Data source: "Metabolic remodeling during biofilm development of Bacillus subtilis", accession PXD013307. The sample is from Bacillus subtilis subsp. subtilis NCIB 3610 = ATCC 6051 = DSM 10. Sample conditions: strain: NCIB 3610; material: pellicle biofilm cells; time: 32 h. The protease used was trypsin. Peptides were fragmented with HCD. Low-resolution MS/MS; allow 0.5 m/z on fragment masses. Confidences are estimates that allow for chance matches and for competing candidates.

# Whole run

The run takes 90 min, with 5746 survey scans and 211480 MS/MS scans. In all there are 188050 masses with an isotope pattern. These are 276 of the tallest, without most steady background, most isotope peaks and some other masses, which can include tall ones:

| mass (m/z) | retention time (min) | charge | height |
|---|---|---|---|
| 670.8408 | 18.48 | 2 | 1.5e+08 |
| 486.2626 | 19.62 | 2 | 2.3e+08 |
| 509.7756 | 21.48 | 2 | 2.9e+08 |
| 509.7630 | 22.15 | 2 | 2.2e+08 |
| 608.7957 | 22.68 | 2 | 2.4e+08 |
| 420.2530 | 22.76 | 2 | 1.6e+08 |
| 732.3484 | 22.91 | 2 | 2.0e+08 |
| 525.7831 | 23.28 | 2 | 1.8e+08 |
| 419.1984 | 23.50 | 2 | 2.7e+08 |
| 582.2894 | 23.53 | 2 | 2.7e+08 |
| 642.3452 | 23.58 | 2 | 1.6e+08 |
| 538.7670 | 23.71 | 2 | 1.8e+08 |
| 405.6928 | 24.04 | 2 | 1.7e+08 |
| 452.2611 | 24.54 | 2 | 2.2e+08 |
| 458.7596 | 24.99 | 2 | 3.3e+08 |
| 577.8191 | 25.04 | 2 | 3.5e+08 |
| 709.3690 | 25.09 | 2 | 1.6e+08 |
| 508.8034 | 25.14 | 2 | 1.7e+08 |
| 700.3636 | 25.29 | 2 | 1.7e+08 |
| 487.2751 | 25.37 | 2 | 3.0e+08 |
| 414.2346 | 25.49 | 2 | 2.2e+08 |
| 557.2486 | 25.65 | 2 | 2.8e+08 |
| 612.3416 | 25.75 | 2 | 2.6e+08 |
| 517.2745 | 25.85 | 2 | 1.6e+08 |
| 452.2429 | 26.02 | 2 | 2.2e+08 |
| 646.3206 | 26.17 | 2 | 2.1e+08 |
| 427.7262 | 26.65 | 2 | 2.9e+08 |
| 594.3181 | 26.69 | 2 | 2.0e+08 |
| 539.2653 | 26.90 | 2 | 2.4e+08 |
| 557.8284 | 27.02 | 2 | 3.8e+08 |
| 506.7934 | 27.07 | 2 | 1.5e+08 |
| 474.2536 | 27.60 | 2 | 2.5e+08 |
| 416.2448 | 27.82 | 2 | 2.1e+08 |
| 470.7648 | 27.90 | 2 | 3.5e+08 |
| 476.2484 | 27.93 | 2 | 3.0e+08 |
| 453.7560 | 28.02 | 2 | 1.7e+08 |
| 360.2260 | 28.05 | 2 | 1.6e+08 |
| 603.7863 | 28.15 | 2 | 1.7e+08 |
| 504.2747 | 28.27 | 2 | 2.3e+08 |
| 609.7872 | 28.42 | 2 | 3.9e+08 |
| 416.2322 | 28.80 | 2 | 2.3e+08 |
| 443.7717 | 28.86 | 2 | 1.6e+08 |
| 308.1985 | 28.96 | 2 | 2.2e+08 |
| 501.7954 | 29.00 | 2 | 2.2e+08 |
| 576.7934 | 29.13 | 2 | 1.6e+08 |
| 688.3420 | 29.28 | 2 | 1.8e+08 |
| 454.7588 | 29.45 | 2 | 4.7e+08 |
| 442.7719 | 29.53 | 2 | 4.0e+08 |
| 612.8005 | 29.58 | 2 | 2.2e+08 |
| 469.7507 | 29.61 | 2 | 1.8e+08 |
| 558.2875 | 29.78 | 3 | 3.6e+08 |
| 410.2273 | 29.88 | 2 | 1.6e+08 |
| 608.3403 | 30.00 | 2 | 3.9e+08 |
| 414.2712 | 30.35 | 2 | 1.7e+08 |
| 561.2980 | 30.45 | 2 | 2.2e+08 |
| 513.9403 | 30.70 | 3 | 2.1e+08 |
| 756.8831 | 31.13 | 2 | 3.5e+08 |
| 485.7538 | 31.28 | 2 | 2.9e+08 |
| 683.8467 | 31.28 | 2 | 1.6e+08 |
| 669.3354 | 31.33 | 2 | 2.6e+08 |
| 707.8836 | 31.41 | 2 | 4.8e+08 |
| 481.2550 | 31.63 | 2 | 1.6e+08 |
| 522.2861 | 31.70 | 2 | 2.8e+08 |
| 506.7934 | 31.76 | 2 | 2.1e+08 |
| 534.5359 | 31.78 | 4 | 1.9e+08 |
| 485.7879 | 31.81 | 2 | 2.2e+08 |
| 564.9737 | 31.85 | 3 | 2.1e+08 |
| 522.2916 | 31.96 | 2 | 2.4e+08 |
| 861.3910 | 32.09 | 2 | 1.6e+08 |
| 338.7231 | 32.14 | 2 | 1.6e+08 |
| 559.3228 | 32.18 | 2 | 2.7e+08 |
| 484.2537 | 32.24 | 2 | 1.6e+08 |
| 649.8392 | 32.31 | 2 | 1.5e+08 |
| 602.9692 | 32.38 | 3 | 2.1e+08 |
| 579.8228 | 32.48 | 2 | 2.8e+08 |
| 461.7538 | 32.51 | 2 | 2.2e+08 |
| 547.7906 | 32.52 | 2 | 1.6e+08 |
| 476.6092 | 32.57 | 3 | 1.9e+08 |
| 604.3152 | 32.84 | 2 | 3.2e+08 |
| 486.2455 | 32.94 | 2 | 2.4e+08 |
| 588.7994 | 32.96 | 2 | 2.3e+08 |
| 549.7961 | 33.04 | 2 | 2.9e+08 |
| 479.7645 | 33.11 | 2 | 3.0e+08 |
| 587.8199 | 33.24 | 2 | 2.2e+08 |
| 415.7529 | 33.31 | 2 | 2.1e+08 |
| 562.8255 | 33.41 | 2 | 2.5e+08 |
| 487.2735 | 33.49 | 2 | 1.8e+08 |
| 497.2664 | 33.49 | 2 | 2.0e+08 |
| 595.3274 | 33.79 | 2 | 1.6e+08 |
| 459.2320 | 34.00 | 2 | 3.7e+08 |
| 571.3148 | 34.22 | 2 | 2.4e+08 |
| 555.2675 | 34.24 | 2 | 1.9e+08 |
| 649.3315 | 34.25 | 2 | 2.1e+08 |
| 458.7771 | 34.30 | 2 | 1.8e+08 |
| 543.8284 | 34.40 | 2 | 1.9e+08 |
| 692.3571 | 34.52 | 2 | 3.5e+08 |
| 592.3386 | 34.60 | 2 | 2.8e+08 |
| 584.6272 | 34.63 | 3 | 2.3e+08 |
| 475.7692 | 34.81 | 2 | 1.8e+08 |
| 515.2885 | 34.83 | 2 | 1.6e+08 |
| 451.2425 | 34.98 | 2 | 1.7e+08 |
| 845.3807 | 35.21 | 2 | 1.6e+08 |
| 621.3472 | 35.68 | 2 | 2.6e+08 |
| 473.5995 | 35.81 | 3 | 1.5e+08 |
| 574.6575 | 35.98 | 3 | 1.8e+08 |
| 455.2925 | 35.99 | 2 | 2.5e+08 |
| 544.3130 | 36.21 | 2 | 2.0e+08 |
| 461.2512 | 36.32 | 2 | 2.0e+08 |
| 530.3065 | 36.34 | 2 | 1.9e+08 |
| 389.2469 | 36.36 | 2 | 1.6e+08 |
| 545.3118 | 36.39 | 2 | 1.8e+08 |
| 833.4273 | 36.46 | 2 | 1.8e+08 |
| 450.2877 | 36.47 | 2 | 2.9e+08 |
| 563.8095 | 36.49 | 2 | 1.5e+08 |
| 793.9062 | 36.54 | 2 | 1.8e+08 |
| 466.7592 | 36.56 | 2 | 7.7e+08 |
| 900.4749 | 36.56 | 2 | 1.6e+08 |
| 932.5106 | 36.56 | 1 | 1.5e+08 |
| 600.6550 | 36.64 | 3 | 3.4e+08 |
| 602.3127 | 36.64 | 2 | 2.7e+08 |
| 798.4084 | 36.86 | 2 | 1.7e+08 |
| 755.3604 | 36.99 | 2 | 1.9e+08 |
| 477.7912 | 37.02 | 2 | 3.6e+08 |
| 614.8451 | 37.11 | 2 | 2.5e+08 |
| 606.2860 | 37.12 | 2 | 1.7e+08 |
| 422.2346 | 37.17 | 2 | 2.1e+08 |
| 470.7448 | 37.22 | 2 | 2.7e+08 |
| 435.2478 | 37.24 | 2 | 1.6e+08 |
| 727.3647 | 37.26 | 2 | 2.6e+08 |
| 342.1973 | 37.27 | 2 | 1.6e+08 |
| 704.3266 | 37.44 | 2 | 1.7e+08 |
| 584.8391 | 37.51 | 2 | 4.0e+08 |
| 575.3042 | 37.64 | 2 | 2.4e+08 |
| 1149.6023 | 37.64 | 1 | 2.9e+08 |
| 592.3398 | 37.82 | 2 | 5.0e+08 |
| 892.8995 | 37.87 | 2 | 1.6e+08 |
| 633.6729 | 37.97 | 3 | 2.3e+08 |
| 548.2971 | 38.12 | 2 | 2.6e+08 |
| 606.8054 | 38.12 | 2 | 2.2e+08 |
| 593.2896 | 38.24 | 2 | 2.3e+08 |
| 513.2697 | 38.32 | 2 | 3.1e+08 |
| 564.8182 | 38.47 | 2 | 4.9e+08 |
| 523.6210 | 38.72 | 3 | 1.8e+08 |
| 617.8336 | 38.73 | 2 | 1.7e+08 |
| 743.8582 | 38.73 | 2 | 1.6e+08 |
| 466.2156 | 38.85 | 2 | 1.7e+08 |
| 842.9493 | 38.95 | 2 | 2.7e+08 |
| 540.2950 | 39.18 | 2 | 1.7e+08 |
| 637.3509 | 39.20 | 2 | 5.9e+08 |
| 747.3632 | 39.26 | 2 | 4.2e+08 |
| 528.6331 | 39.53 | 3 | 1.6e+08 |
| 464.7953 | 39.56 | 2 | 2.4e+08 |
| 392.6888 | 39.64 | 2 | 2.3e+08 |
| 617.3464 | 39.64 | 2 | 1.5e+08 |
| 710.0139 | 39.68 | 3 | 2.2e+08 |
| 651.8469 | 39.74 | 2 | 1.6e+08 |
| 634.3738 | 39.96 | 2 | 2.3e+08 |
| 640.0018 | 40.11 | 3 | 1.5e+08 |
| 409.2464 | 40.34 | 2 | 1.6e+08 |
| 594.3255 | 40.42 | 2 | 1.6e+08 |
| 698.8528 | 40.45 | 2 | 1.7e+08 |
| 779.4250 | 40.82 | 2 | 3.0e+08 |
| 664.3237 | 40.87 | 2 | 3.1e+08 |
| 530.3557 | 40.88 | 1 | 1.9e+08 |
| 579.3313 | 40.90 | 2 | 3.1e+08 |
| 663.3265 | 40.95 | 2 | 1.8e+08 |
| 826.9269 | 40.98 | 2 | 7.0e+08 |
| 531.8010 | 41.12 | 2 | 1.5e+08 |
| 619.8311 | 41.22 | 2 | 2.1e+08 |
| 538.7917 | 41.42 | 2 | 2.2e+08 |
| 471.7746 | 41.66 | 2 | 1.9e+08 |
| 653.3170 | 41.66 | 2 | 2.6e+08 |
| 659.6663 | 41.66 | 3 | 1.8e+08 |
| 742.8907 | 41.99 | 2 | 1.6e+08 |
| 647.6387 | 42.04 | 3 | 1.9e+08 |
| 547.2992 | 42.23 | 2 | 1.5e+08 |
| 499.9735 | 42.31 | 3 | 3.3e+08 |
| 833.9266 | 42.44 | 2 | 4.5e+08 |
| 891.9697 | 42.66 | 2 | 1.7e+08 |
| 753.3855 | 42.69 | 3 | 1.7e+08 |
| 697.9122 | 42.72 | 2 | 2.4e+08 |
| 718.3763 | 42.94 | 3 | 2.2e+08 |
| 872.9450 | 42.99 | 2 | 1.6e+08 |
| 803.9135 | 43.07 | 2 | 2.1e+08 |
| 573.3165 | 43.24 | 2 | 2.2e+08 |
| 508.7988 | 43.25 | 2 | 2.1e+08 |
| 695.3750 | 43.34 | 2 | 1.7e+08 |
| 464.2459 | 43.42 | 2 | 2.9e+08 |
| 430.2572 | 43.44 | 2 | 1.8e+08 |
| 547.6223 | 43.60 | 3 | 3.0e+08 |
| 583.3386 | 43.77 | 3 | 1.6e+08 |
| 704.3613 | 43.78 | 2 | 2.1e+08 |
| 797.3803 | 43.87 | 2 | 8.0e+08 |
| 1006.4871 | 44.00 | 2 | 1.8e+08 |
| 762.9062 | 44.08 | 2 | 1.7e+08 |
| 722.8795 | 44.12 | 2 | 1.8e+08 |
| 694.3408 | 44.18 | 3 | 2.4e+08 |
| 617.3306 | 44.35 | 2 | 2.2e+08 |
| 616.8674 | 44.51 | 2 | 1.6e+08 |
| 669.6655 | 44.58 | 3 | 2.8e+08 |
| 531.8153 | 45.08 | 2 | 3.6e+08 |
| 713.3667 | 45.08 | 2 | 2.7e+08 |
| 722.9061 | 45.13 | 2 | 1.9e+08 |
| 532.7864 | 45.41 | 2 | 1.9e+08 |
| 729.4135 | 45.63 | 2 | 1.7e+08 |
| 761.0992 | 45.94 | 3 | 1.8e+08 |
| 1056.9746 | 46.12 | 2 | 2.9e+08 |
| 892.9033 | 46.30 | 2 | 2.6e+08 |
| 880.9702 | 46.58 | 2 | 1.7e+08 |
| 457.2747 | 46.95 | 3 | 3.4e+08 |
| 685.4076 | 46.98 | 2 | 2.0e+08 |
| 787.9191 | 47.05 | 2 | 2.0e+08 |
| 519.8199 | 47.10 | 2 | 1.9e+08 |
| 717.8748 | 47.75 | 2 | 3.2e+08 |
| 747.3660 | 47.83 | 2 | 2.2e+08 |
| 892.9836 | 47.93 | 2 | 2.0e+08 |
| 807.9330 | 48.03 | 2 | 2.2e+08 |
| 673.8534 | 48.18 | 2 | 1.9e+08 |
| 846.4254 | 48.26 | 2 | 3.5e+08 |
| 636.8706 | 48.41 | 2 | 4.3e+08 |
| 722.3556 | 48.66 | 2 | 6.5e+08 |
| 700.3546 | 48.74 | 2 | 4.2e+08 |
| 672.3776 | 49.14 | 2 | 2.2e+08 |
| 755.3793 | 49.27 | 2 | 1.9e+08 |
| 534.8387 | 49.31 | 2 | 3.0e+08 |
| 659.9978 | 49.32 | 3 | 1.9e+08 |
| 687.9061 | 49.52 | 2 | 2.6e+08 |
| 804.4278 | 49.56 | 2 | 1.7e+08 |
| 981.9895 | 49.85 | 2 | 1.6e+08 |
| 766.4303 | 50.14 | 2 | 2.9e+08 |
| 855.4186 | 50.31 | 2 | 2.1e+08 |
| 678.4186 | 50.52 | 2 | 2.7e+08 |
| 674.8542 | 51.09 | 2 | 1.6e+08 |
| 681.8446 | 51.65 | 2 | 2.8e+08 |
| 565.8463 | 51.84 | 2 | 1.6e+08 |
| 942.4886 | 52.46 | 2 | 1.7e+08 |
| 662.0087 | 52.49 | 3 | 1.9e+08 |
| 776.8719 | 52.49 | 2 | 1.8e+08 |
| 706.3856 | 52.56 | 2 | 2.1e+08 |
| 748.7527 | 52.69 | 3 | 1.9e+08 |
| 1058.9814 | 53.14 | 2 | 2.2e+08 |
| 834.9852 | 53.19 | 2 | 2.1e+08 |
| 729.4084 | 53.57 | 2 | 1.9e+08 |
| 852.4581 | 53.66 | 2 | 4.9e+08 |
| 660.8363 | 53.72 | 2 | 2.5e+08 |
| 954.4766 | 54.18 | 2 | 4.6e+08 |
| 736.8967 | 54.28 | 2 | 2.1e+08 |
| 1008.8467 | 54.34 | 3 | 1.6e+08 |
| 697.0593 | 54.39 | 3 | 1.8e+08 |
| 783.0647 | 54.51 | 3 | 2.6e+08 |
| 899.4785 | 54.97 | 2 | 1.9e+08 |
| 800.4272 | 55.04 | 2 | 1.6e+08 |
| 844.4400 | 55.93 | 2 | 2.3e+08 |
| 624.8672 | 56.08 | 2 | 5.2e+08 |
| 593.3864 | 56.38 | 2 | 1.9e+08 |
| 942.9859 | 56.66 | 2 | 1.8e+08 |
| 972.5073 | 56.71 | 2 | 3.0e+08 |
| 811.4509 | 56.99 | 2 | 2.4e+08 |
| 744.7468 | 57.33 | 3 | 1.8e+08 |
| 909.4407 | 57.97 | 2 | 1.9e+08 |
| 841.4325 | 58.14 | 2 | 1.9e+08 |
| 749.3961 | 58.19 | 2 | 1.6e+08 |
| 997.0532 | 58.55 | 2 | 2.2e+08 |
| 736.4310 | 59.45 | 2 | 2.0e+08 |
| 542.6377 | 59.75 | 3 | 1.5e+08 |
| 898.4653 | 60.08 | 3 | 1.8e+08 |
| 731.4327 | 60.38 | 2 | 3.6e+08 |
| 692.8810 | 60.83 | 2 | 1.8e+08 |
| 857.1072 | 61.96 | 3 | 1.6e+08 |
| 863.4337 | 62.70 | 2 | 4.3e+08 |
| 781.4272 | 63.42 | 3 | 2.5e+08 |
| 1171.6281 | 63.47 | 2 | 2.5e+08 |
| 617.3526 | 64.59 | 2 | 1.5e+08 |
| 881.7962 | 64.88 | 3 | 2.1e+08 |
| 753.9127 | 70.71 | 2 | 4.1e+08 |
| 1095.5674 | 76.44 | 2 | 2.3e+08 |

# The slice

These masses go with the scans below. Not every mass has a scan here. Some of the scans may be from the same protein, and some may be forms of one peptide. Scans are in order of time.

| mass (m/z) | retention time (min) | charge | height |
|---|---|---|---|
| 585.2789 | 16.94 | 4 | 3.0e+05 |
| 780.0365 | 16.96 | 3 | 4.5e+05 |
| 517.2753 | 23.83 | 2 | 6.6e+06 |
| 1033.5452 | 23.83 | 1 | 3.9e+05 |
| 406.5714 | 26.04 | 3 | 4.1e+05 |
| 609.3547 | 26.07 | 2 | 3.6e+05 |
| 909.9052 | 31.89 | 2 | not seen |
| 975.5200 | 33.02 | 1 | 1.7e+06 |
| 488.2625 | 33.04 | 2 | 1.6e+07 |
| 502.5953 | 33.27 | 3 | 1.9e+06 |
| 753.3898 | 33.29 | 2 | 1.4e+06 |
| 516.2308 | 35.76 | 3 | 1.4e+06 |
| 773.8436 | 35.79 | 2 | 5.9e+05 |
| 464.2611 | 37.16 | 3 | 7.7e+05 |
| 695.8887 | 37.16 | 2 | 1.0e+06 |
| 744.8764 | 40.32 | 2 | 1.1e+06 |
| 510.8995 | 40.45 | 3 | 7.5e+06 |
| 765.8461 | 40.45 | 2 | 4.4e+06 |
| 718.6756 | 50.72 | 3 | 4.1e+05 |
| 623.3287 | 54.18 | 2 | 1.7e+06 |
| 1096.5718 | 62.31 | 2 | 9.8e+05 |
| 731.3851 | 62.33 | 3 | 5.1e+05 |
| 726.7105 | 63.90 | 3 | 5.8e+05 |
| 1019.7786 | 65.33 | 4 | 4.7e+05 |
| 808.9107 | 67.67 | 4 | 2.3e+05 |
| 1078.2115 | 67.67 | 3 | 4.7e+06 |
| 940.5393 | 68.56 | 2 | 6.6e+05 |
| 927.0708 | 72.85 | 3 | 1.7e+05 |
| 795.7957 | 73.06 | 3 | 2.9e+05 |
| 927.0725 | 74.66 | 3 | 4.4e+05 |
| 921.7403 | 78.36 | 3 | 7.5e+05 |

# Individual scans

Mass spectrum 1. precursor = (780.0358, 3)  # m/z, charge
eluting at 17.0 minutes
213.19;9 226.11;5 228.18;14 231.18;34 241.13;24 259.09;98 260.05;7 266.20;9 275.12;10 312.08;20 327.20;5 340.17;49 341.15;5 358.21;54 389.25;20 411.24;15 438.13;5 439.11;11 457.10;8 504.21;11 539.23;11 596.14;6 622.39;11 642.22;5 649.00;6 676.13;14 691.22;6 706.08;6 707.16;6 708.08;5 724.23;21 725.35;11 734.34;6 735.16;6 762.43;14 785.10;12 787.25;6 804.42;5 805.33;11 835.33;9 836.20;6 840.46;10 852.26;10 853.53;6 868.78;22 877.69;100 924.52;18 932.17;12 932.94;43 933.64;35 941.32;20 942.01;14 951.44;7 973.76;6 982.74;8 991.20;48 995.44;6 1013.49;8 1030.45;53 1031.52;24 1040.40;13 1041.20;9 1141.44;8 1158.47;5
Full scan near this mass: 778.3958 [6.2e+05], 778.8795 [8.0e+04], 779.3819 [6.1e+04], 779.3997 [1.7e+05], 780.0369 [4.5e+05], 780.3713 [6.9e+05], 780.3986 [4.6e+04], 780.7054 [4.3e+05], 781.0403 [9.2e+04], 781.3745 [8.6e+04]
Peak identities:
275.12	y(2)
389.25	y(3)
504.21	y(4)
676.13	y(6)
805.33	y(7)
933.64	y(8)
1030.45	y(9)
1158.47	y(10)
734.34	y(13)(2+)
785.10	y(14)(2+)
877.69	y(16)(2+)
941.32	y(17)(2+)
991.20	y(18)(2+)
1040.40	y(19)(2+)
259.09	b(2)
358.21	b(3)
457.10	b(4)
642.22	b(6)
787.25	y(7)-H2O
1013.49	y(9)-NH3
241.13	b(2)-H2O
340.17	b(3)-H2O
439.11	b(4)-H2O
853.53	b(8)-H2O
231.18	a(2)
1031.52	y(9)+i
Best match: EEVVQGQTTAHQPQEGDDNKK (0.99)
Protein: Protein translocase subunit SecA (secA, P28366)

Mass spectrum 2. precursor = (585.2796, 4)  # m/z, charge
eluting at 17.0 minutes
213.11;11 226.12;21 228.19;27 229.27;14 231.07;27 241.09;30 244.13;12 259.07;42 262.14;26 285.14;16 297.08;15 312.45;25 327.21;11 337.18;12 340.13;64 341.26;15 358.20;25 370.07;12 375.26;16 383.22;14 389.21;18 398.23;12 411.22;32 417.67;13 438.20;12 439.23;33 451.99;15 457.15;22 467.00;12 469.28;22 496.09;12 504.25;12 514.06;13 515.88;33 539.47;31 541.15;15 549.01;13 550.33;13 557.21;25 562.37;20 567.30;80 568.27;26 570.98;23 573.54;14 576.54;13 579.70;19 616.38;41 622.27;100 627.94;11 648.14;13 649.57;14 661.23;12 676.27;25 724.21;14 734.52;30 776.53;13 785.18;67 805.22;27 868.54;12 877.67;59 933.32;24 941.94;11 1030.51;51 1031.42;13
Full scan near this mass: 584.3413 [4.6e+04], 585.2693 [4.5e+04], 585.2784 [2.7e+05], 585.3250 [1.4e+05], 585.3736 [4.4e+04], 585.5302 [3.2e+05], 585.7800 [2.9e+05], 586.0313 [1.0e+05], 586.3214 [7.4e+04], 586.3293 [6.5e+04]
Same neutral mass as scan 1, in a different charge state and at about the same time. Recurring here: scan 1's y(4), y(6), y(7), y(8), y(9), y(13)(2+), y(14)(2+) and y(16)(2+).
Peak identities:
389.21	y(3)
504.25	y(4)
676.27	y(6)
805.22	y(7)
933.32	y(8)
1030.51	y(9)
515.88	y(9)(2+)
579.70	y(10)(2+)
648.14	y(11)(2+)
734.52	y(13)(2+)
785.18	y(14)(2+)
877.67	y(16)(2+)
661.23	y(18)(3+)
259.07	b(2)
358.20	b(3)
457.15	b(4)
241.09	b(2)-H2O
340.13	b(3)-H2O
439.23	b(4)-H2O
567.30	b(5)-H2O
231.07	a(2)
568.27	b(5)-H2O+i
1031.42	y(9)+i
Best match: EEVVQGQTTAHQPQEGDDNKK (0.99)
Protein: Protein translocase subunit SecA (secA, P28366)

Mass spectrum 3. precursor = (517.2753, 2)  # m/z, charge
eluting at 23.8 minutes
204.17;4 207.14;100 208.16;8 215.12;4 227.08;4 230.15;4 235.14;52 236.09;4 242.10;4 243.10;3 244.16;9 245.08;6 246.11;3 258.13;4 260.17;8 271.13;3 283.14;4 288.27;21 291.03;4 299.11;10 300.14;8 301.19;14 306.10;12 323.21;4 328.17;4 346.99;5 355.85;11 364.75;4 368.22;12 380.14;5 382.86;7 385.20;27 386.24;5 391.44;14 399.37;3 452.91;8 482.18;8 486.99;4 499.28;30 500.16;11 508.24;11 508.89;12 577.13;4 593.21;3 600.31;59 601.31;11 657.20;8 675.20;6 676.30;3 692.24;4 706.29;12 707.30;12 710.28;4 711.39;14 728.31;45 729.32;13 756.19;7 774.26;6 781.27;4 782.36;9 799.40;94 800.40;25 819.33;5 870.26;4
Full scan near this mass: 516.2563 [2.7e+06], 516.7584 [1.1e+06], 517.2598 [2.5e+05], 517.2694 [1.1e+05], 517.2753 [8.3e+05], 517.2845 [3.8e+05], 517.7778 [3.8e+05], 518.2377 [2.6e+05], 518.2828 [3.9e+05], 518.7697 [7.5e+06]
Peak identities:
288.27	y(2)
385.20	y(3)
499.28	y(4)
600.31	y(5)
728.31	y(6)
799.40	y(7)
235.14	b(2)
306.10	b(3)
271.13	y(2)-NH3
368.22	y(3)-NH3
710.28	y(6)-H2O
711.39	y(6)-NH3
355.85	y(6)-H2O(2+)
782.36	y(7)-NH3
207.14	a(2)
508.24	precursor-H2O(2+)
386.24	y(3)+i
500.16	y(4)+i
601.31	y(5)+i
800.40	y(7)+i
Best match: AYAQTNPLR (0.99)
Protein: Protein translocase subunit SecA (secA, P28366)

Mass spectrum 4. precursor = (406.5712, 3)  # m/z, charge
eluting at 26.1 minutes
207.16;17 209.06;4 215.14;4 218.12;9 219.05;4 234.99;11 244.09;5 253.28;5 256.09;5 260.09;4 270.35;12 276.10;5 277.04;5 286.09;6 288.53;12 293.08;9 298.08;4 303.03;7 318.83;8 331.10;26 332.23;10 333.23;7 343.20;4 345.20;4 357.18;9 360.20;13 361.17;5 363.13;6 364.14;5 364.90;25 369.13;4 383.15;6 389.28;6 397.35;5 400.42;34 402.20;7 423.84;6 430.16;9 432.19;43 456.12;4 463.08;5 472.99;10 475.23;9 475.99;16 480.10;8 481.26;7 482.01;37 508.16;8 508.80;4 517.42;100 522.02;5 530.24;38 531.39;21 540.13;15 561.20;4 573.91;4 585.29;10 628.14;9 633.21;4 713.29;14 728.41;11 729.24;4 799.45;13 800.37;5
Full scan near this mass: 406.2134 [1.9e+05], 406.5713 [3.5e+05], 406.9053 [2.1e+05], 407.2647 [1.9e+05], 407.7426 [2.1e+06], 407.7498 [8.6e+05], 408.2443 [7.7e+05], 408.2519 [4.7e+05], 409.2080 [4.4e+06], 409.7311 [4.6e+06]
Peak identities:
218.12	y(2)
475.23	y(4)
633.21	y(6)
517.42	y(10)(2+)
573.91	y(11)(2+)
585.29	b(6)
293.08	b(6)(2+)
Best match: ALKSNAGTRTAK (0.99)
Protein: Uncharacterized oxidoreductase YrpG (yrpG, O05408)

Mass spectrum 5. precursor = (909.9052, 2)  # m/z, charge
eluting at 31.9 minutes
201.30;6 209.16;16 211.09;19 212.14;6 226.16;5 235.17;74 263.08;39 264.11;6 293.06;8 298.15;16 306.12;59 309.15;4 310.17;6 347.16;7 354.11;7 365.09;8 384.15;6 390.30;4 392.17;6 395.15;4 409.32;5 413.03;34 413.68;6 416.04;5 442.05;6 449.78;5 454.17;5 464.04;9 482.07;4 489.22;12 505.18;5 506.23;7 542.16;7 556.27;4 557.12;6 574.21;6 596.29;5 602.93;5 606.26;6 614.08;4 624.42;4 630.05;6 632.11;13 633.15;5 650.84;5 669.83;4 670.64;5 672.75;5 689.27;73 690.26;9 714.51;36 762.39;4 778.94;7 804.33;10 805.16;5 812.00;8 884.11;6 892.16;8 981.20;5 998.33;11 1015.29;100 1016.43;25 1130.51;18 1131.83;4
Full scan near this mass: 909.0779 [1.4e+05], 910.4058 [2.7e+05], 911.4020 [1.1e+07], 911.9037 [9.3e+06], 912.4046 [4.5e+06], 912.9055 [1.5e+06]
Peak identities:
306.12	y(2)
632.11	y(5)
1015.29	y(9)
714.51	y(13)(2+)
778.94	y(14)(2+)
263.08	b(2)
392.17	b(3)
489.22	b(4)
235.17	a(2)
574.21	a(5)
689.27	y(6) or b(6)
804.33	y(7) or b(7)
998.33	y(9)-NH3 or b(9)-NH3
1130.51	b(10) or y(10)
633.15	y(5)+i
1016.43	y(9)+i
Best match: VYEPISDPNDGPNDMR (0.99)
Protein: Uncharacterized oxidoreductase YrpG (yrpG, O05408)

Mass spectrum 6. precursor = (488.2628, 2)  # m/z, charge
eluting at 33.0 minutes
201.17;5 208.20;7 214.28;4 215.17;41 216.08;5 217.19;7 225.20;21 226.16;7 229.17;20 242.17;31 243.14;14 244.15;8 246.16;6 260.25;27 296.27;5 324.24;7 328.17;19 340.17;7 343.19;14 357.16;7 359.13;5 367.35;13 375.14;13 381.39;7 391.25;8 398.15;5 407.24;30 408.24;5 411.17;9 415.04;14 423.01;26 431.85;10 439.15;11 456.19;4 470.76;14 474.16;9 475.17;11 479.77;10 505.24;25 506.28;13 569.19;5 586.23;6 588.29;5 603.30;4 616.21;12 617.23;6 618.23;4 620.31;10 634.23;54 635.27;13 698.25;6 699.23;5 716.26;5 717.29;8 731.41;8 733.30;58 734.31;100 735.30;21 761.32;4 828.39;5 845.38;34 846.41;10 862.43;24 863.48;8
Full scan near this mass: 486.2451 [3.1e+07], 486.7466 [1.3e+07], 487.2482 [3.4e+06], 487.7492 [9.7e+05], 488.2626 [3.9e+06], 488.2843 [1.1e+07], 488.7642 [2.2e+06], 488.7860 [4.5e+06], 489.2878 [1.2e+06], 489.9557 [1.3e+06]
Peak identities:
260.25	y(2)
391.25	y(3)
505.24	y(4)
634.23	y(5)
733.30	y(6)
367.35	y(6)(2+)
846.41	y(7)
716.26	b(6)
242.17	y(2)-H2O
616.21	y(5)-H2O
828.39	y(7)-H2O
324.24	b(3)-H2O
698.25	b(6)-H2O
215.17	a(2)
635.27	y(5)+i
Best match: EIVENMIK (0.99)
Protein: Protein translocase subunit SecA (secA, P28366)

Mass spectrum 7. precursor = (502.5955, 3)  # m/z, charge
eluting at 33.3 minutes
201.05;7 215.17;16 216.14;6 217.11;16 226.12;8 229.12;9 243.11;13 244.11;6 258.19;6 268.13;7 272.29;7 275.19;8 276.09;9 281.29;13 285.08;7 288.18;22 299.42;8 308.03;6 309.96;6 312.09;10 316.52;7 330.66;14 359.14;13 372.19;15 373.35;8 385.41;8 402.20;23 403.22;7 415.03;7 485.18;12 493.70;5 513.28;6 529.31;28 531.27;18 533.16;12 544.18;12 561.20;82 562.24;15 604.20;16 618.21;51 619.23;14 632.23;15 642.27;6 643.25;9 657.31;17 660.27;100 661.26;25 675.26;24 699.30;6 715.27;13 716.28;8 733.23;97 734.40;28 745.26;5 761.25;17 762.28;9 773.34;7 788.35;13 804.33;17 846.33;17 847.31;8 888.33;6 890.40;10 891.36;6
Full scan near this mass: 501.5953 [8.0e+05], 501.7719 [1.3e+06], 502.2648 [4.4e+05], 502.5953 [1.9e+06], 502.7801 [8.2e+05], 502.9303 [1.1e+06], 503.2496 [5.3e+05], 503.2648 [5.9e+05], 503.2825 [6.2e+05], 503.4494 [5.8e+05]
Peak identities:
288.18	y(2)
402.20	y(3)
531.27	y(4)
618.21	y(5)
733.23	y(6)
846.33	y(7)
285.08	b(2)
561.20	b(4)
281.29	b(4)(2+)
660.27	b(5)
330.66	b(5)(2+)
773.34	b(6)
888.33	b(7)
513.28	y(4)-H2O
715.27	y(6)-H2O
268.13	b(2)-NH3
642.27	b(5)-H2O
643.25	b(5)-NH3
657.31	b(11)-H2O(2+)
403.22	y(3)+i
562.24	b(4)+i
619.23	y(5)+i
661.26	b(5)+i
734.40	y(6)+i
847.31	y(7)+i
Best match: QRFEVIDSENLR (0.99)
Protein: Protein translocase subunit SecA (secA, P28366)

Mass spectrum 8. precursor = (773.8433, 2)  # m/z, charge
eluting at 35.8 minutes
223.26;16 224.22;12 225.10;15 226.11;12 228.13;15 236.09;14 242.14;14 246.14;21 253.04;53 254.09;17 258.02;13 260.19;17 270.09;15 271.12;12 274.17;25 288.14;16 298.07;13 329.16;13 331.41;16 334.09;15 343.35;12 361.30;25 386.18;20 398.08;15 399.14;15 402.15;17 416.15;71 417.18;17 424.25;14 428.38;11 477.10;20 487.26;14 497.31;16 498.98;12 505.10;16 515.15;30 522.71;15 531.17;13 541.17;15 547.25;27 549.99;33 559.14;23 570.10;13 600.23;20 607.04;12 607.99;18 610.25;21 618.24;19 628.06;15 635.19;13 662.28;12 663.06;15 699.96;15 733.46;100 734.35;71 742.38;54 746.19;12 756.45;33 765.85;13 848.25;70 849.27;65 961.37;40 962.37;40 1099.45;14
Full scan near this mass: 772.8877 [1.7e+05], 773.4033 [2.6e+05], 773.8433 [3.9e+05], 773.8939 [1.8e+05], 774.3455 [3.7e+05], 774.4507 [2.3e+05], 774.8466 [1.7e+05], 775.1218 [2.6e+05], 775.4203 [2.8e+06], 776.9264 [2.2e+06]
Peak identities:
288.14	y(2)
416.15	y(3)
531.17	y(4)
662.28	y(5)
733.46	y(6)
848.25	y(7)
961.37	y(8)
549.99	y(9)(2+)
334.09	b(2)
270.09	y(2)-H2O
398.08	y(3)-H2O
399.14	y(3)-NH3
417.18	y(3)+i
Best match: WM(ox)DHIDAMDQLR (0.99)
Protein: Protein translocase subunit SecA (secA, P28366)

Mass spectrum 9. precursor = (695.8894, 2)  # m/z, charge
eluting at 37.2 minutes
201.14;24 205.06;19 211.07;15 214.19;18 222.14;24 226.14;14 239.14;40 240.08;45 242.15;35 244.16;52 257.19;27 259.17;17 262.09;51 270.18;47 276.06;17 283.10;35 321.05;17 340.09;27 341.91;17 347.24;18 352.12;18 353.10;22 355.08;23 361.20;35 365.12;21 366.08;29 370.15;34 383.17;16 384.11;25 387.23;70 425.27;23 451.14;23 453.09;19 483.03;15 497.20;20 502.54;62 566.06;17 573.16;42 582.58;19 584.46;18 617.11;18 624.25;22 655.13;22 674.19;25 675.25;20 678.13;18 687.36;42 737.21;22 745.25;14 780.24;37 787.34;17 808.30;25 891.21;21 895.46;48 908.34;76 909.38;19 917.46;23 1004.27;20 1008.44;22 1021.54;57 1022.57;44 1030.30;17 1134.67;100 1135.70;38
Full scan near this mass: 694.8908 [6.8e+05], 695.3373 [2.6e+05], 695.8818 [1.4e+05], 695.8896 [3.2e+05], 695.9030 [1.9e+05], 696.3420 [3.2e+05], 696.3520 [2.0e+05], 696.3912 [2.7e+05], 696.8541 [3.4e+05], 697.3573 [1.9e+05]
Peak identities:
387.23	y(3)
617.11	y(5)
780.24	y(6)
908.34	y(7)
1021.54	y(8)
1134.67	y(9)
257.19	b(2)
370.15	b(3)
270.18	y(2)-H2O
239.14	b(2)-H2O
240.08	b(2)-NH3
352.12	b(3)-H2O
353.10	b(3)-NH3
909.38	y(7)+i
1022.57	y(8)+i
1135.70	y(9)+i
Best match: KQLLQYDDVLR (0.99)
Protein: Protein translocase subunit SecA (secA, P28366)

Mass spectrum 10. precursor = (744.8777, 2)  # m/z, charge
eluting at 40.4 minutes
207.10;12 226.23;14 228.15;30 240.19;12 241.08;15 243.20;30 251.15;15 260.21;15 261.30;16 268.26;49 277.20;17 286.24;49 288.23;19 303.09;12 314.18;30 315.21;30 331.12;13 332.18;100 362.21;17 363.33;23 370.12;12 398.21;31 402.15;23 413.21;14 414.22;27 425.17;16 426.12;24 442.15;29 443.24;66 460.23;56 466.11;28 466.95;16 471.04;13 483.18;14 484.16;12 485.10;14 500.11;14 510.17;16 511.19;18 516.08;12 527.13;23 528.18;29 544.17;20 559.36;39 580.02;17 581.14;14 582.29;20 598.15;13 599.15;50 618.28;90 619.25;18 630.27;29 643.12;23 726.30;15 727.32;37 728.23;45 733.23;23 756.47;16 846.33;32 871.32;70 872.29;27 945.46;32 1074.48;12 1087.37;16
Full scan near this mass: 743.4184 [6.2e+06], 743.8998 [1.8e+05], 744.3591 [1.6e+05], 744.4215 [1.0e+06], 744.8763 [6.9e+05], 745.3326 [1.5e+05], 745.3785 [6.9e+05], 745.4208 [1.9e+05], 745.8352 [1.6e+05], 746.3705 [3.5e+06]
Relative to scan 7, the neutral mass is about 17.02 Da lighter. Shared peaks include scan 7's y(2), y(3), y(5), y(6) and y(7). Shifted by that mass: scan 7's b(2) to 268.26, b(4) to 544.17, b(5) to 643.12, b(6) to 756.47, b(7) to 871.32.
Peak identities:
288.23	y(2)
402.15	y(3)
618.28	y(5)
733.23	y(6)
846.33	y(7)
945.46	y(8)
1074.48	y(9)
268.26	b(2)
544.17	b(4)
643.12	b(5)
756.47	b(6)
871.32	b(7)
1087.37	b(9)
251.15	b(2)-NH3
398.21	b(3)-NH3
527.13	b(4)-NH3
240.19	a(2)
619.25	y(5)+i
872.29	b(7)+i
Best match: (pyro)-QRFEVIDSENLR (0.99)
Protein: Protein translocase subunit SecA (secA, P28366)

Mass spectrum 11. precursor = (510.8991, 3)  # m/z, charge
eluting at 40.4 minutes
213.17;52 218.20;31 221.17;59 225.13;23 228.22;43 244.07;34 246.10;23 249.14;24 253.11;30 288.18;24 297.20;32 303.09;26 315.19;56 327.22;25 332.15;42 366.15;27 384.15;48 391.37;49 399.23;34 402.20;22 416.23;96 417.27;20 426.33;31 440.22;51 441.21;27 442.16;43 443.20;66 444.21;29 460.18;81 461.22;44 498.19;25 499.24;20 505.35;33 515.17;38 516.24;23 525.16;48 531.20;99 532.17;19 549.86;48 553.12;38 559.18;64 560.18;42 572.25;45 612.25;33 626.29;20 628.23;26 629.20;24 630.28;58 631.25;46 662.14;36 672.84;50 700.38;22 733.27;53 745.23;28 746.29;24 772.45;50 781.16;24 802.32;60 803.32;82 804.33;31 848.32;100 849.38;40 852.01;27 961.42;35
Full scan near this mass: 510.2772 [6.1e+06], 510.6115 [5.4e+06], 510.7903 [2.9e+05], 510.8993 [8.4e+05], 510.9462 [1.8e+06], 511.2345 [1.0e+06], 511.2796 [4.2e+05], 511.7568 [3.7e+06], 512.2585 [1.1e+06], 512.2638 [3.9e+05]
Relative to scan 8, this peptide measures about 16.00 Da lighter. The peaks in common include that scan's y(2), y(3), y(4), y(5), y(6), y(7), y(8) and y(9)(2+).
Peak identities:
288.18	y(2)
416.23	y(3)
531.20	y(4)
662.14	y(5)
733.27	y(6)
848.32	y(7)
961.42	y(8)
549.86	y(9)(2+)
672.84	y(11)(2+)
417.27	y(3)+i
532.17	y(4)+i
849.38	y(7)+i
Best match: WMDHIDAMDQLR (0.99)
Protein: Protein translocase subunit SecA (secA, P28366)

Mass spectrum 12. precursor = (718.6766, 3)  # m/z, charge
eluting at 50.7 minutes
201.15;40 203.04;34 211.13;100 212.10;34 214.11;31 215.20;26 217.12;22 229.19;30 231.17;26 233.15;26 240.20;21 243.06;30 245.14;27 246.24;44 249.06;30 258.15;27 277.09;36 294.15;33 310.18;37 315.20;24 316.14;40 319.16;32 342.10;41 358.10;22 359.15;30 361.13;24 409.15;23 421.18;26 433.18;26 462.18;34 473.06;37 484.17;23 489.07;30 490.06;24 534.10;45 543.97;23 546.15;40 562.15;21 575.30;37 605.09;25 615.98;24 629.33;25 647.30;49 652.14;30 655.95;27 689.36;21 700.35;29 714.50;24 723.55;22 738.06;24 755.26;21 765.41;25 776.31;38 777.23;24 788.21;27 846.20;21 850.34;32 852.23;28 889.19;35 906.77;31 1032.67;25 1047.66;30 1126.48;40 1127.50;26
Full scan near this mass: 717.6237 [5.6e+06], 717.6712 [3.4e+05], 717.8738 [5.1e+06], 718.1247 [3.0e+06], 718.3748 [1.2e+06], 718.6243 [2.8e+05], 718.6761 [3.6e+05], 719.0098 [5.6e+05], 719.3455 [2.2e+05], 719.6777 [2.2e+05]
Peak identities:
421.18	y(3)
211.13	y(3)(2+)
534.10	y(4)
647.30	y(5)
776.31	y(6)
689.36	y(11)(2+)
846.20	y(14)(2+)
203.04	b(2)
316.14	b(3)
629.33	y(5)-H2O
Best match: SDIFGKEPDEM(ox)LELIMDR (0.99)
Protein: Protein translocase subunit SecA (secA, P28366)

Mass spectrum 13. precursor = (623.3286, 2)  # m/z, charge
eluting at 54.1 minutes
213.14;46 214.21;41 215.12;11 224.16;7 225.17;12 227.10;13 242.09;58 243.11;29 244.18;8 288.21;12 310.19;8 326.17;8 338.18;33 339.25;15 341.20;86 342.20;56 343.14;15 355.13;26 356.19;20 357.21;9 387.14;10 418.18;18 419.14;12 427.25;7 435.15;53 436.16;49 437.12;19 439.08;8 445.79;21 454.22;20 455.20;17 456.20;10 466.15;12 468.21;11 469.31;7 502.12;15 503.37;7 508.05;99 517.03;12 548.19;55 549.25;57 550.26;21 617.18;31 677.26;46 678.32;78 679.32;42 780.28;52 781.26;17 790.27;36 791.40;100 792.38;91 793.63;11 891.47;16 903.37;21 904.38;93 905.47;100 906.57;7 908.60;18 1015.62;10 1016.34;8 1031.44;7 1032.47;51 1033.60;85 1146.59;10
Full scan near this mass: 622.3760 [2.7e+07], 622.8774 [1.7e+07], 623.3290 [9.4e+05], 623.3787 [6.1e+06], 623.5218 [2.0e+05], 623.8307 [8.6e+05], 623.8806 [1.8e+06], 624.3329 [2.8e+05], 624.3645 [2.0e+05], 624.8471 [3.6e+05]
Compared with scan 9, this peptide measures about 145.12 Da lighter. Recurring here: that scan's y(3), y(5), y(6) and y(7). Shifted by that mass: that scan's b(3) to 225.17 (b(2) here).
Peak identities:
288.21	y(2)
387.14	y(3)
502.12	y(4)
617.18	y(5)
780.28	y(6)
908.60	y(7)
225.17	b(2)
338.18	b(3)
466.15	b(4)
310.19	a(3)
781.26	y(6)+i
Best match: (pyro)-QLLQYDDVLR (0.90)
Protein: Protein translocase subunit SecA (secA, P28366)

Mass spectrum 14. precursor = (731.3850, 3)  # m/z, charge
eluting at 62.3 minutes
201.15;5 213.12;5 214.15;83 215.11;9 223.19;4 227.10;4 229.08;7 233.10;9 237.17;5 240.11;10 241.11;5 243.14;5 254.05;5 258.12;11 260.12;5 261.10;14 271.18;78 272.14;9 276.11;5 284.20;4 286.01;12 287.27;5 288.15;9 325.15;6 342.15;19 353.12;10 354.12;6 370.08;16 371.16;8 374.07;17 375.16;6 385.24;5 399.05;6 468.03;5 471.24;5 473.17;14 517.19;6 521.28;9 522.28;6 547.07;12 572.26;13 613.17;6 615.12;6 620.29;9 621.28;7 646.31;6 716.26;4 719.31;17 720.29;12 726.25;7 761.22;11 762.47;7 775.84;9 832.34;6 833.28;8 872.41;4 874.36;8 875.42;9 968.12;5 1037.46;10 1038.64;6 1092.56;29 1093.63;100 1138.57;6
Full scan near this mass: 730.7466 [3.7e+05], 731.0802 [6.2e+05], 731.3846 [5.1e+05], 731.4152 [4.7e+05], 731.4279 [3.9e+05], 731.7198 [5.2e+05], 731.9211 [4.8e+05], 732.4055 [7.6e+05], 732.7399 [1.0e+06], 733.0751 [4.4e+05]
Peak identities:
276.11	y(2)
517.19	y(5)
646.31	y(6)
761.22	y(7)
874.36	y(8)
1037.46	y(9)
620.29	y(11)(2+)
229.08	b(2)
286.01	b(3)
399.05	b(4)
613.17	b(6)
726.25	b(7)
716.26	b(13)(2+)
201.15	a(2)
258.12	a(3) or y(2)-H2O
1038.64	y(9)+i
Best match: LDGLVDLINTTYLDEGALEK (0.90)
Protein: Protein translocase subunit SecA (secA, P28366)

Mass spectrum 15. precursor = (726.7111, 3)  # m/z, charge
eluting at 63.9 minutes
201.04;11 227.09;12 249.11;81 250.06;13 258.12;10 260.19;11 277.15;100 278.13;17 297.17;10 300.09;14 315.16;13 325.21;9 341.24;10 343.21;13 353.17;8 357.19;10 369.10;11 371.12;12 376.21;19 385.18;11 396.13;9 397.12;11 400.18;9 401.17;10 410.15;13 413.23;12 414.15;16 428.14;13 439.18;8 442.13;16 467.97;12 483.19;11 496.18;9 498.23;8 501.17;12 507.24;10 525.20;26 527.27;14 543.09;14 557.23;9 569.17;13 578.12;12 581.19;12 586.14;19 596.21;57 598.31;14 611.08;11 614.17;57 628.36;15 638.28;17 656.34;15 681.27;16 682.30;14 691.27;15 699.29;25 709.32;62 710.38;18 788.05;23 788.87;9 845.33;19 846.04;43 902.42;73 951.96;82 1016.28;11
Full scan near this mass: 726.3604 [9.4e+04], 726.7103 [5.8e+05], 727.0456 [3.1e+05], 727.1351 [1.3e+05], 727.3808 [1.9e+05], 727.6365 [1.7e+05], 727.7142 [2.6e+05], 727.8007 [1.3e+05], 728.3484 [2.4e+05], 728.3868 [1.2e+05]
Peak identities:
260.19	y(2)
788.05	y(13)(2+)
845.33	y(14)(2+)
902.42	y(15)(2+)
951.96	y(16)(2+)
277.15	b(2)
376.21	b(3)
691.27	b(6)
249.11	a(2)
Best match: FEVIDSENLREIVENMIK (0.90)
Protein: Protein translocase subunit SecA (secA, P28366)

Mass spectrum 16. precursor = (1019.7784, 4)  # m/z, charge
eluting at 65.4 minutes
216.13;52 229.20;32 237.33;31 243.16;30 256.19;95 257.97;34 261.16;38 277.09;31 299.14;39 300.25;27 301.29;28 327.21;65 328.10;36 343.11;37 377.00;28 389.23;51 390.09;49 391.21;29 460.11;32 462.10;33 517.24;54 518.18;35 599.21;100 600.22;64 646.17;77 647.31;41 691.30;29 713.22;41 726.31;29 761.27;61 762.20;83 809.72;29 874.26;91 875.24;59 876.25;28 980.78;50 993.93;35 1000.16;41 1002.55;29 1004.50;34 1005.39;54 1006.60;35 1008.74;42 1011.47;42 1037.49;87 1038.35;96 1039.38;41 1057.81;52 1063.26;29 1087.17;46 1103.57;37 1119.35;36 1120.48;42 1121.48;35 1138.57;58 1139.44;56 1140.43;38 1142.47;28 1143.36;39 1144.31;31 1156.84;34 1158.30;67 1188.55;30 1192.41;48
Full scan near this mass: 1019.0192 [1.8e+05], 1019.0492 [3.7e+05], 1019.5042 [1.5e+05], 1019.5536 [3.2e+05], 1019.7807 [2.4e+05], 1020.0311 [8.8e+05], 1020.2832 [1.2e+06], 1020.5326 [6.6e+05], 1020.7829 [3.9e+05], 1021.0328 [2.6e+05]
Against scan 14, the neutral mass is about 1883.95 Da heavier. Recurring here: that scan's y(5), y(7) and y(9).
Peak identities:
389.23	y(3)
517.24	y(5)
761.27	y(7)
1037.49	y(9)
1138.57	y(10)
256.19	b(3)
327.21	b(4)
1142.47	b(20)(2+)
Best match: AIAAYTPREELPEEWKLDGLVDLINTTYLDEGALEK (0.90)
Protein: Protein translocase subunit SecA (secA, P28366)

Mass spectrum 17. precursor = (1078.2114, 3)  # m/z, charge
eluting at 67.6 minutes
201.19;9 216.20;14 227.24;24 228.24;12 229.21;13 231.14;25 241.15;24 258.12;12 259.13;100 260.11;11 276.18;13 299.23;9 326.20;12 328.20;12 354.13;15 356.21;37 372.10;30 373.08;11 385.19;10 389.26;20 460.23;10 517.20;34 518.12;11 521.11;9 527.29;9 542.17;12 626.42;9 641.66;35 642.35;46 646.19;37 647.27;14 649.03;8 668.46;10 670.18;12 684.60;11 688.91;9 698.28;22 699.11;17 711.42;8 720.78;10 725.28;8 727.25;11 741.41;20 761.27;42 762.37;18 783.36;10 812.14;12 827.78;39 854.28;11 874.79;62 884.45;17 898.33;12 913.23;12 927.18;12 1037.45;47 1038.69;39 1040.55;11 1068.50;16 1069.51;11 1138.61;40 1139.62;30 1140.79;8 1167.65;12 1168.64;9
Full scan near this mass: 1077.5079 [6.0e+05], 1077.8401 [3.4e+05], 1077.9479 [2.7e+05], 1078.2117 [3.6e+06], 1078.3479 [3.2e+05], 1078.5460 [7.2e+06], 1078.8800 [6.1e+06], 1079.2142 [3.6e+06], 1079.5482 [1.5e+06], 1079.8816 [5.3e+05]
Against scan 16, this peptide measures about 843.47 Da lighter. Recurring here: scan 16's y(3), y(5), y(7), y(9) and y(10).
Peak identities:
276.18	y(2)
389.26	y(3)
460.23	y(4)
517.20	y(5)
646.19	y(6)
761.27	y(7)
1037.45	y(9)
1138.61	y(10)
259.13	b(2)
372.10	b(3)
727.25	b(6)
913.23	b(7)
521.11	b(8)(2+)
827.78	b(14)(2+)
258.12	y(2)-H2O
354.13	b(3)-H2O
874.79	b(15)-H2O(2+) or y(8)
518.12	y(5)+i
647.27	y(6)+i
762.37	y(7)+i
1139.62	y(10)+i
Best match: EELPEEWKLDGLVDLINTTYLDEGALEK (0.99)
Protein: Protein translocase subunit SecA (secA, P28366)

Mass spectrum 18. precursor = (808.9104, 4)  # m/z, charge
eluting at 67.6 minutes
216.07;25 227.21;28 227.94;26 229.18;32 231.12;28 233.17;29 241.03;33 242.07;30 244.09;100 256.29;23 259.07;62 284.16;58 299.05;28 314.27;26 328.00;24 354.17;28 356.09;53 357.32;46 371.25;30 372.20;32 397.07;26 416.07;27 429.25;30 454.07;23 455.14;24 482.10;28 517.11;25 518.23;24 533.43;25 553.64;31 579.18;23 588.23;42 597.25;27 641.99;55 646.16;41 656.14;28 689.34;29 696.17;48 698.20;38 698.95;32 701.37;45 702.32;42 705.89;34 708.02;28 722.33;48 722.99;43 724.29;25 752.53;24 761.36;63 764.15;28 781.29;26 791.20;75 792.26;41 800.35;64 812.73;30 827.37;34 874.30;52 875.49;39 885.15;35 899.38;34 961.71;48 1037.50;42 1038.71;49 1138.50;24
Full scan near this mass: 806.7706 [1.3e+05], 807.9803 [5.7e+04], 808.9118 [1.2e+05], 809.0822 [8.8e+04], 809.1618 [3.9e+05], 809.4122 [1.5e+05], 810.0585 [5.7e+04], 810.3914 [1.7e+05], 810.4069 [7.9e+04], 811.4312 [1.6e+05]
Same neutral mass as scan 17, at another charge and at about the same time. Shared peaks include scan 17's b(2), b(3), b(14)(2+), y(7), y(9) and y(10).
Peak identities:
761.36	y(7)
874.30	y(8)
1037.50	y(9)
1138.50	y(10)
259.07	b(2)
372.20	b(3)
827.37	b(14)(2+)
371.25	y(3)-H2O
241.03	b(2)-H2O
354.17	b(3)-H2O
231.12	a(2)
Best match: EELPEEWKLDGLVDLINTTYLDEGALEK (0.90)
Protein: Protein translocase subunit SecA (secA, P28366)

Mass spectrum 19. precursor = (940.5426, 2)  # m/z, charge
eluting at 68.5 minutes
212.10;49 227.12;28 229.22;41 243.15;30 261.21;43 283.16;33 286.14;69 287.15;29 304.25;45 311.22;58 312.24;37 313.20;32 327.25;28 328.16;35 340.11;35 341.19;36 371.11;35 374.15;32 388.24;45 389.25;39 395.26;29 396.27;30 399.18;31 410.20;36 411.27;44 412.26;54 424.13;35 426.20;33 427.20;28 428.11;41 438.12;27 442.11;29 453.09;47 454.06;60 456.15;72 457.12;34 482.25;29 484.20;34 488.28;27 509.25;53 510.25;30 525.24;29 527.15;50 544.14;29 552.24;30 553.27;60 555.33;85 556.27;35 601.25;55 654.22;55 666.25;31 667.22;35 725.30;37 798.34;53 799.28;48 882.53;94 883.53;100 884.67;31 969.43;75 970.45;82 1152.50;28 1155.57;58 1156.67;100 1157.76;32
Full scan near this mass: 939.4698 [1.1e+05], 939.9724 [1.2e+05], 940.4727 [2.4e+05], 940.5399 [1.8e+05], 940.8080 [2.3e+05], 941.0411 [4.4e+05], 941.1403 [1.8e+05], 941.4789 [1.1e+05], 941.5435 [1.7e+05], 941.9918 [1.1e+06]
Peak identities:
261.21	y(3)
374.15	y(4)
544.14	y(6)
601.25	y(7)
882.53	y(10)
442.11	y(10)(2+)
969.43	y(11)
1155.57	y(12)
229.22	b(2)
286.14	b(3)
399.18	b(4)
456.15	b(5)
555.33	b(6)
654.22	b(7)
725.30	b(8)
243.15	y(3)-H2O
438.12	b(5)-H2O
556.27	b(6)+i
Best match: DLGLGVVAWSPLAGGLLGGK (0.90)
Protein: Uncharacterized oxidoreductase YrpG (yrpG, O05408)

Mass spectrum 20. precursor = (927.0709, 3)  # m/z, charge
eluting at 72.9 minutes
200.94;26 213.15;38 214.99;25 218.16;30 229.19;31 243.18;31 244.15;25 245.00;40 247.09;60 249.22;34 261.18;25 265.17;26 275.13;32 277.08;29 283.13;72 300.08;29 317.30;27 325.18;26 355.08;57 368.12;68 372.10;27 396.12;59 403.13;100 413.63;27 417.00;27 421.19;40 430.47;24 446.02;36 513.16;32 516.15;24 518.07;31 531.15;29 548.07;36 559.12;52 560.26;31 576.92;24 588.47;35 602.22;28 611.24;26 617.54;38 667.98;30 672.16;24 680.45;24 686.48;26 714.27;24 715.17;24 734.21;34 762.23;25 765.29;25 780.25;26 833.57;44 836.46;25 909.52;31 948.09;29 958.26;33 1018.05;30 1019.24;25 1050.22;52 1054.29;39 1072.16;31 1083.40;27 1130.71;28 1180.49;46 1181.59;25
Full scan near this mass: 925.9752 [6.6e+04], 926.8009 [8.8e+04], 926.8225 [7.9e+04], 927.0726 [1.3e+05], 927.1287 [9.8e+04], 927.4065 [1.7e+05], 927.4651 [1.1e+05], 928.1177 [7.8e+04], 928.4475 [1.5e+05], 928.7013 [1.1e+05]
Peak identities:
218.16	y(2)
317.30	y(3)
765.29	y(13)(2+)
948.09	y(16)(2+)
1050.22	y(18)(2+)
1180.49	y(20)(2+)
421.19	b(3)
275.13	b(2)-H2O
265.17	a(2)
446.02	y(4) or y(8)(2+)
Best match: EYQMEGFAM(ox)FEHMIESIEDEVAK (0.60); alternatively EYQMEGFAMFEHM(ox)IESIEDEVAK (0.25)
Too few site-determining ions to place the modification firmly.
Protein: Protein translocase subunit SecA (secA, P28366)

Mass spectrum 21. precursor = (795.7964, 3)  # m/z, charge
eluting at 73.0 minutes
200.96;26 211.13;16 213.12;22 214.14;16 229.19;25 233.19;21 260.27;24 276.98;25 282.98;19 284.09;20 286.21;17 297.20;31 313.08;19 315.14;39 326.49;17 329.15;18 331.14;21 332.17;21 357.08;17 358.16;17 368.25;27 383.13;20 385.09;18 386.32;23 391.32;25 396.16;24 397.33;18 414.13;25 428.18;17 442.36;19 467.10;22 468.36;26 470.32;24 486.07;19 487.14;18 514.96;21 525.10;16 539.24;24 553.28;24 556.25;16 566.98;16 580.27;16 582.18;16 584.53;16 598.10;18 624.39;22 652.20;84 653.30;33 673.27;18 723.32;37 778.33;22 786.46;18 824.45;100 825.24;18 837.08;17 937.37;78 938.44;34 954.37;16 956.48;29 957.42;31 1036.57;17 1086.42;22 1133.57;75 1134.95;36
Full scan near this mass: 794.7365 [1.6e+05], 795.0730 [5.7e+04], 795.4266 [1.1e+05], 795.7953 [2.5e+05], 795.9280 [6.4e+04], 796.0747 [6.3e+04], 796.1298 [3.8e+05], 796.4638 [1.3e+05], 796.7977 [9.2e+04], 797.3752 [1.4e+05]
Peak identities:
329.15	y(3)
442.36	y(4)
652.20	y(6)
723.32	y(7)
824.45	y(8)
937.37	y(9)
1036.57	y(10)
1133.57	y(11)
624.39	y(12)(2+)
200.96	b(2)
315.14	b(3)
414.13	b(4)
598.10	b(6)
954.37	b(9)
396.16	b(4)-H2O
467.10	b(5)-H2O
580.27	b(6)-H2O
653.30	y(6)+i
938.44	y(9)+i
Best match: EANVALAWVLANPVLTAPIIGPR (0.99)
Protein: Uncharacterized oxidoreductase YrpG (yrpG, O05408)

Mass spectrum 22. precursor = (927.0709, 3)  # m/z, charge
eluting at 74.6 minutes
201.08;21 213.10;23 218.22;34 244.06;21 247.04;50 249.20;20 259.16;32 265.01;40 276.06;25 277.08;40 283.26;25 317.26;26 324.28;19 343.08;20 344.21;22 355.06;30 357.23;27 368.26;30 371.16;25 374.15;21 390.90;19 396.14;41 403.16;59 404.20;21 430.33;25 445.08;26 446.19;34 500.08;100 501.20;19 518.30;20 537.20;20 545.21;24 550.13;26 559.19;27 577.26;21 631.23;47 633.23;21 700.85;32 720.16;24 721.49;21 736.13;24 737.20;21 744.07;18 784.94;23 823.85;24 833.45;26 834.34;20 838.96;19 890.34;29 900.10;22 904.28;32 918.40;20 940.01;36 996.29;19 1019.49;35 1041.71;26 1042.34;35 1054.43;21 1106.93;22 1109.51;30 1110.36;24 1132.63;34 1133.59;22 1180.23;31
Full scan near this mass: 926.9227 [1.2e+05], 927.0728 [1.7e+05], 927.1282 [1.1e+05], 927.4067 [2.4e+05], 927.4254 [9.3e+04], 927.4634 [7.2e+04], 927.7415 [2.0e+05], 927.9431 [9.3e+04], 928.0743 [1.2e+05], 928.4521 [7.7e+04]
Peak identities:
218.22	y(2)
317.26	y(3)
446.19	y(4)
890.34	y(8)
1019.49	y(9)
1132.63	y(10)
700.85	y(12)(2+)
838.96	y(14)(2+)
904.28	y(15)(2+)
940.01	y(16)(2+)
1042.34	y(18)(2+)
1106.93	y(19)(2+)
1180.23	y(20)(2+)
201.08	y(2)-NH3
403.16	b(3)-H2O
550.13	b(4)-H2O
265.01	a(2)
1133.59	y(10)+i
Best match: EYQM(ox)EGFAMFEHMIESIEDEVAK (0.99)
Protein: Protein translocase subunit SecA (secA, P28366)

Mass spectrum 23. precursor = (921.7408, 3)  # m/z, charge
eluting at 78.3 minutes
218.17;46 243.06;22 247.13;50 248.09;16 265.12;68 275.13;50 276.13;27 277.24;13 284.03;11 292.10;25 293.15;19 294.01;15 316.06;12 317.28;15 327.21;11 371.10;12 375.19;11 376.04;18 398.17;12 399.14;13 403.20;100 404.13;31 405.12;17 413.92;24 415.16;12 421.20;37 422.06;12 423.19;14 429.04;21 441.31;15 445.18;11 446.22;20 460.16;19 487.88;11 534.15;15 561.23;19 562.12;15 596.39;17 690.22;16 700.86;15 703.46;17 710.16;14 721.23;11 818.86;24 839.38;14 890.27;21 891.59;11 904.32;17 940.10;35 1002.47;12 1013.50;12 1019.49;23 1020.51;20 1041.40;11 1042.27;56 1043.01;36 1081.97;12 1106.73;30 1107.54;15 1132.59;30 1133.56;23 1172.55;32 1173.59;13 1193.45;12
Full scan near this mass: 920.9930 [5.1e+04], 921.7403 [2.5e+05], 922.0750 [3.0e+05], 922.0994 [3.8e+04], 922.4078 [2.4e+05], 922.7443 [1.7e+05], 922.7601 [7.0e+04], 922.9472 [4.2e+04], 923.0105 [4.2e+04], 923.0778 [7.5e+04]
Against scan 22, this peptide measures about 15.99 Da lighter. The peaks in common include scan 22's y(9), y(10), y(12)(2+), y(14)(2+), y(15)(2+), y(16)(2+), y(18)(2+) and y(19)(2+).
Peak identities:
218.17	y(2)
317.28	y(3)
446.22	y(4)
561.23	y(5)
690.22	y(6)
1019.49	y(9)
1132.59	y(10)
700.86	y(12)(2+)
839.38	y(14)(2+)
904.32	y(15)(2+)
940.10	y(16)(2+)
1013.50	y(17)(2+)
1042.27	y(18)(2+)
1106.73	y(19)(2+)
421.20	b(3)
1002.47	y(9)-NH3
275.13	b(2)-H2O
403.20	b(3)-H2O
721.23	b(6)-NH3
265.12	a(2)
404.13	b(3)-H2O+i
422.06	b(3)+i
1133.56	y(10)+i
Best match: EYQMEGFAMFEHMIESIEDEVAK (0.99)
Protein: Protein translocase subunit SecA (secA, P28366)

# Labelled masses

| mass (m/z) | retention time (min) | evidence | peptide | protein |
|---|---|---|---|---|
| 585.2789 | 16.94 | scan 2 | EEVVQGQTTAHQPQEGDDNKK | secA |
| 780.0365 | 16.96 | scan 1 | EEVVQGQTTAHQPQEGDDNKK | secA |
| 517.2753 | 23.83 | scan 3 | AYAQTNPLR | secA |
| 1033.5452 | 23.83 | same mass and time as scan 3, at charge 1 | AYAQTNPLR | secA |
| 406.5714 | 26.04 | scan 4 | ALKSNAGTRTAK | yrpG |
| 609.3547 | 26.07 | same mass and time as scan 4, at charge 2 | ALKSNAGTRTAK | yrpG |
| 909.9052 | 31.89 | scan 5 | VYEPISDPNDGPNDMR | yrpG |
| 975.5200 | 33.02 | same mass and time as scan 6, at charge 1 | EIVENMIK | secA |
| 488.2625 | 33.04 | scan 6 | EIVENMIK | secA |
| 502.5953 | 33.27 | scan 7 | QRFEVIDSENLR | secA |
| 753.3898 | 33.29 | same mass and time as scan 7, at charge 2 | QRFEVIDSENLR | secA |
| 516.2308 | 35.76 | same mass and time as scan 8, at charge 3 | WM(ox)DHIDAMDQLR | secA |
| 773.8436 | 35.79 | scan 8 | WM(ox)DHIDAMDQLR | secA |
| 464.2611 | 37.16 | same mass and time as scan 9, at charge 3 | KQLLQYDDVLR | secA |
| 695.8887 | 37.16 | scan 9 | KQLLQYDDVLR | secA |
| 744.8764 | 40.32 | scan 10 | (pyro)-QRFEVIDSENLR | secA |
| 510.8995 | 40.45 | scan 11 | WMDHIDAMDQLR | secA |
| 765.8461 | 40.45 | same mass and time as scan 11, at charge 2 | WMDHIDAMDQLR | secA |
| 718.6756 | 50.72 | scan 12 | SDIFGKEPDEM(ox)LELIMDR | secA |
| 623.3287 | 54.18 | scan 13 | (pyro)-QLLQYDDVLR | secA |
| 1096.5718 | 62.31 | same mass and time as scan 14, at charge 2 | LDGLVDLINTTYLDEGALEK | secA |
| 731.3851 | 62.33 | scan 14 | LDGLVDLINTTYLDEGALEK | secA |
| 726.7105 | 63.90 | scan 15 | FEVIDSENLREIVENMIK | secA |
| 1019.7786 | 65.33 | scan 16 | AIAAYTPREELPEEWKLDGLVDLINTTYLDEGALEK | secA |
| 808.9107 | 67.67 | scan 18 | EELPEEWKLDGLVDLINTTYLDEGALEK | secA |
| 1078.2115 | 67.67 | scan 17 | EELPEEWKLDGLVDLINTTYLDEGALEK | secA |
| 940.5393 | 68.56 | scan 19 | DLGLGVVAWSPLAGGLLGGK | yrpG |
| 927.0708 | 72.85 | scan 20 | EYQMEGFAM(ox)FEHMIESIEDEVAK (site uncertain) | secA |
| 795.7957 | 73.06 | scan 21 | EANVALAWVLANPVLTAPIIGPR | yrpG |
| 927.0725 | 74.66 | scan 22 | EYQM(ox)EGFAMFEHMIESIEDEVAK | secA |
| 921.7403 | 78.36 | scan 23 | EYQMEGFAMFEHMIESIEDEVAK | secA |

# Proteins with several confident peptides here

- Scans 1, 2, 3, 6, 7, 8, 9, 10, 11, 12, 13, 14, 15, 16, 17, 18, 20, 22 and 23: 13 peptides of Protein translocase subunit SecA (secA, P28366). These scans cover residues 594-604, 613-632, 638-691, 724-735, 742-773 and 787-807 of its 841 residues.
- Scans 4, 5, 19 and 21: 4 peptides of Uncharacterized oxidoreductase YrpG (yrpG, O05408). These scans cover residues 86-101, 206-237 and 263-285 of its 326 residues.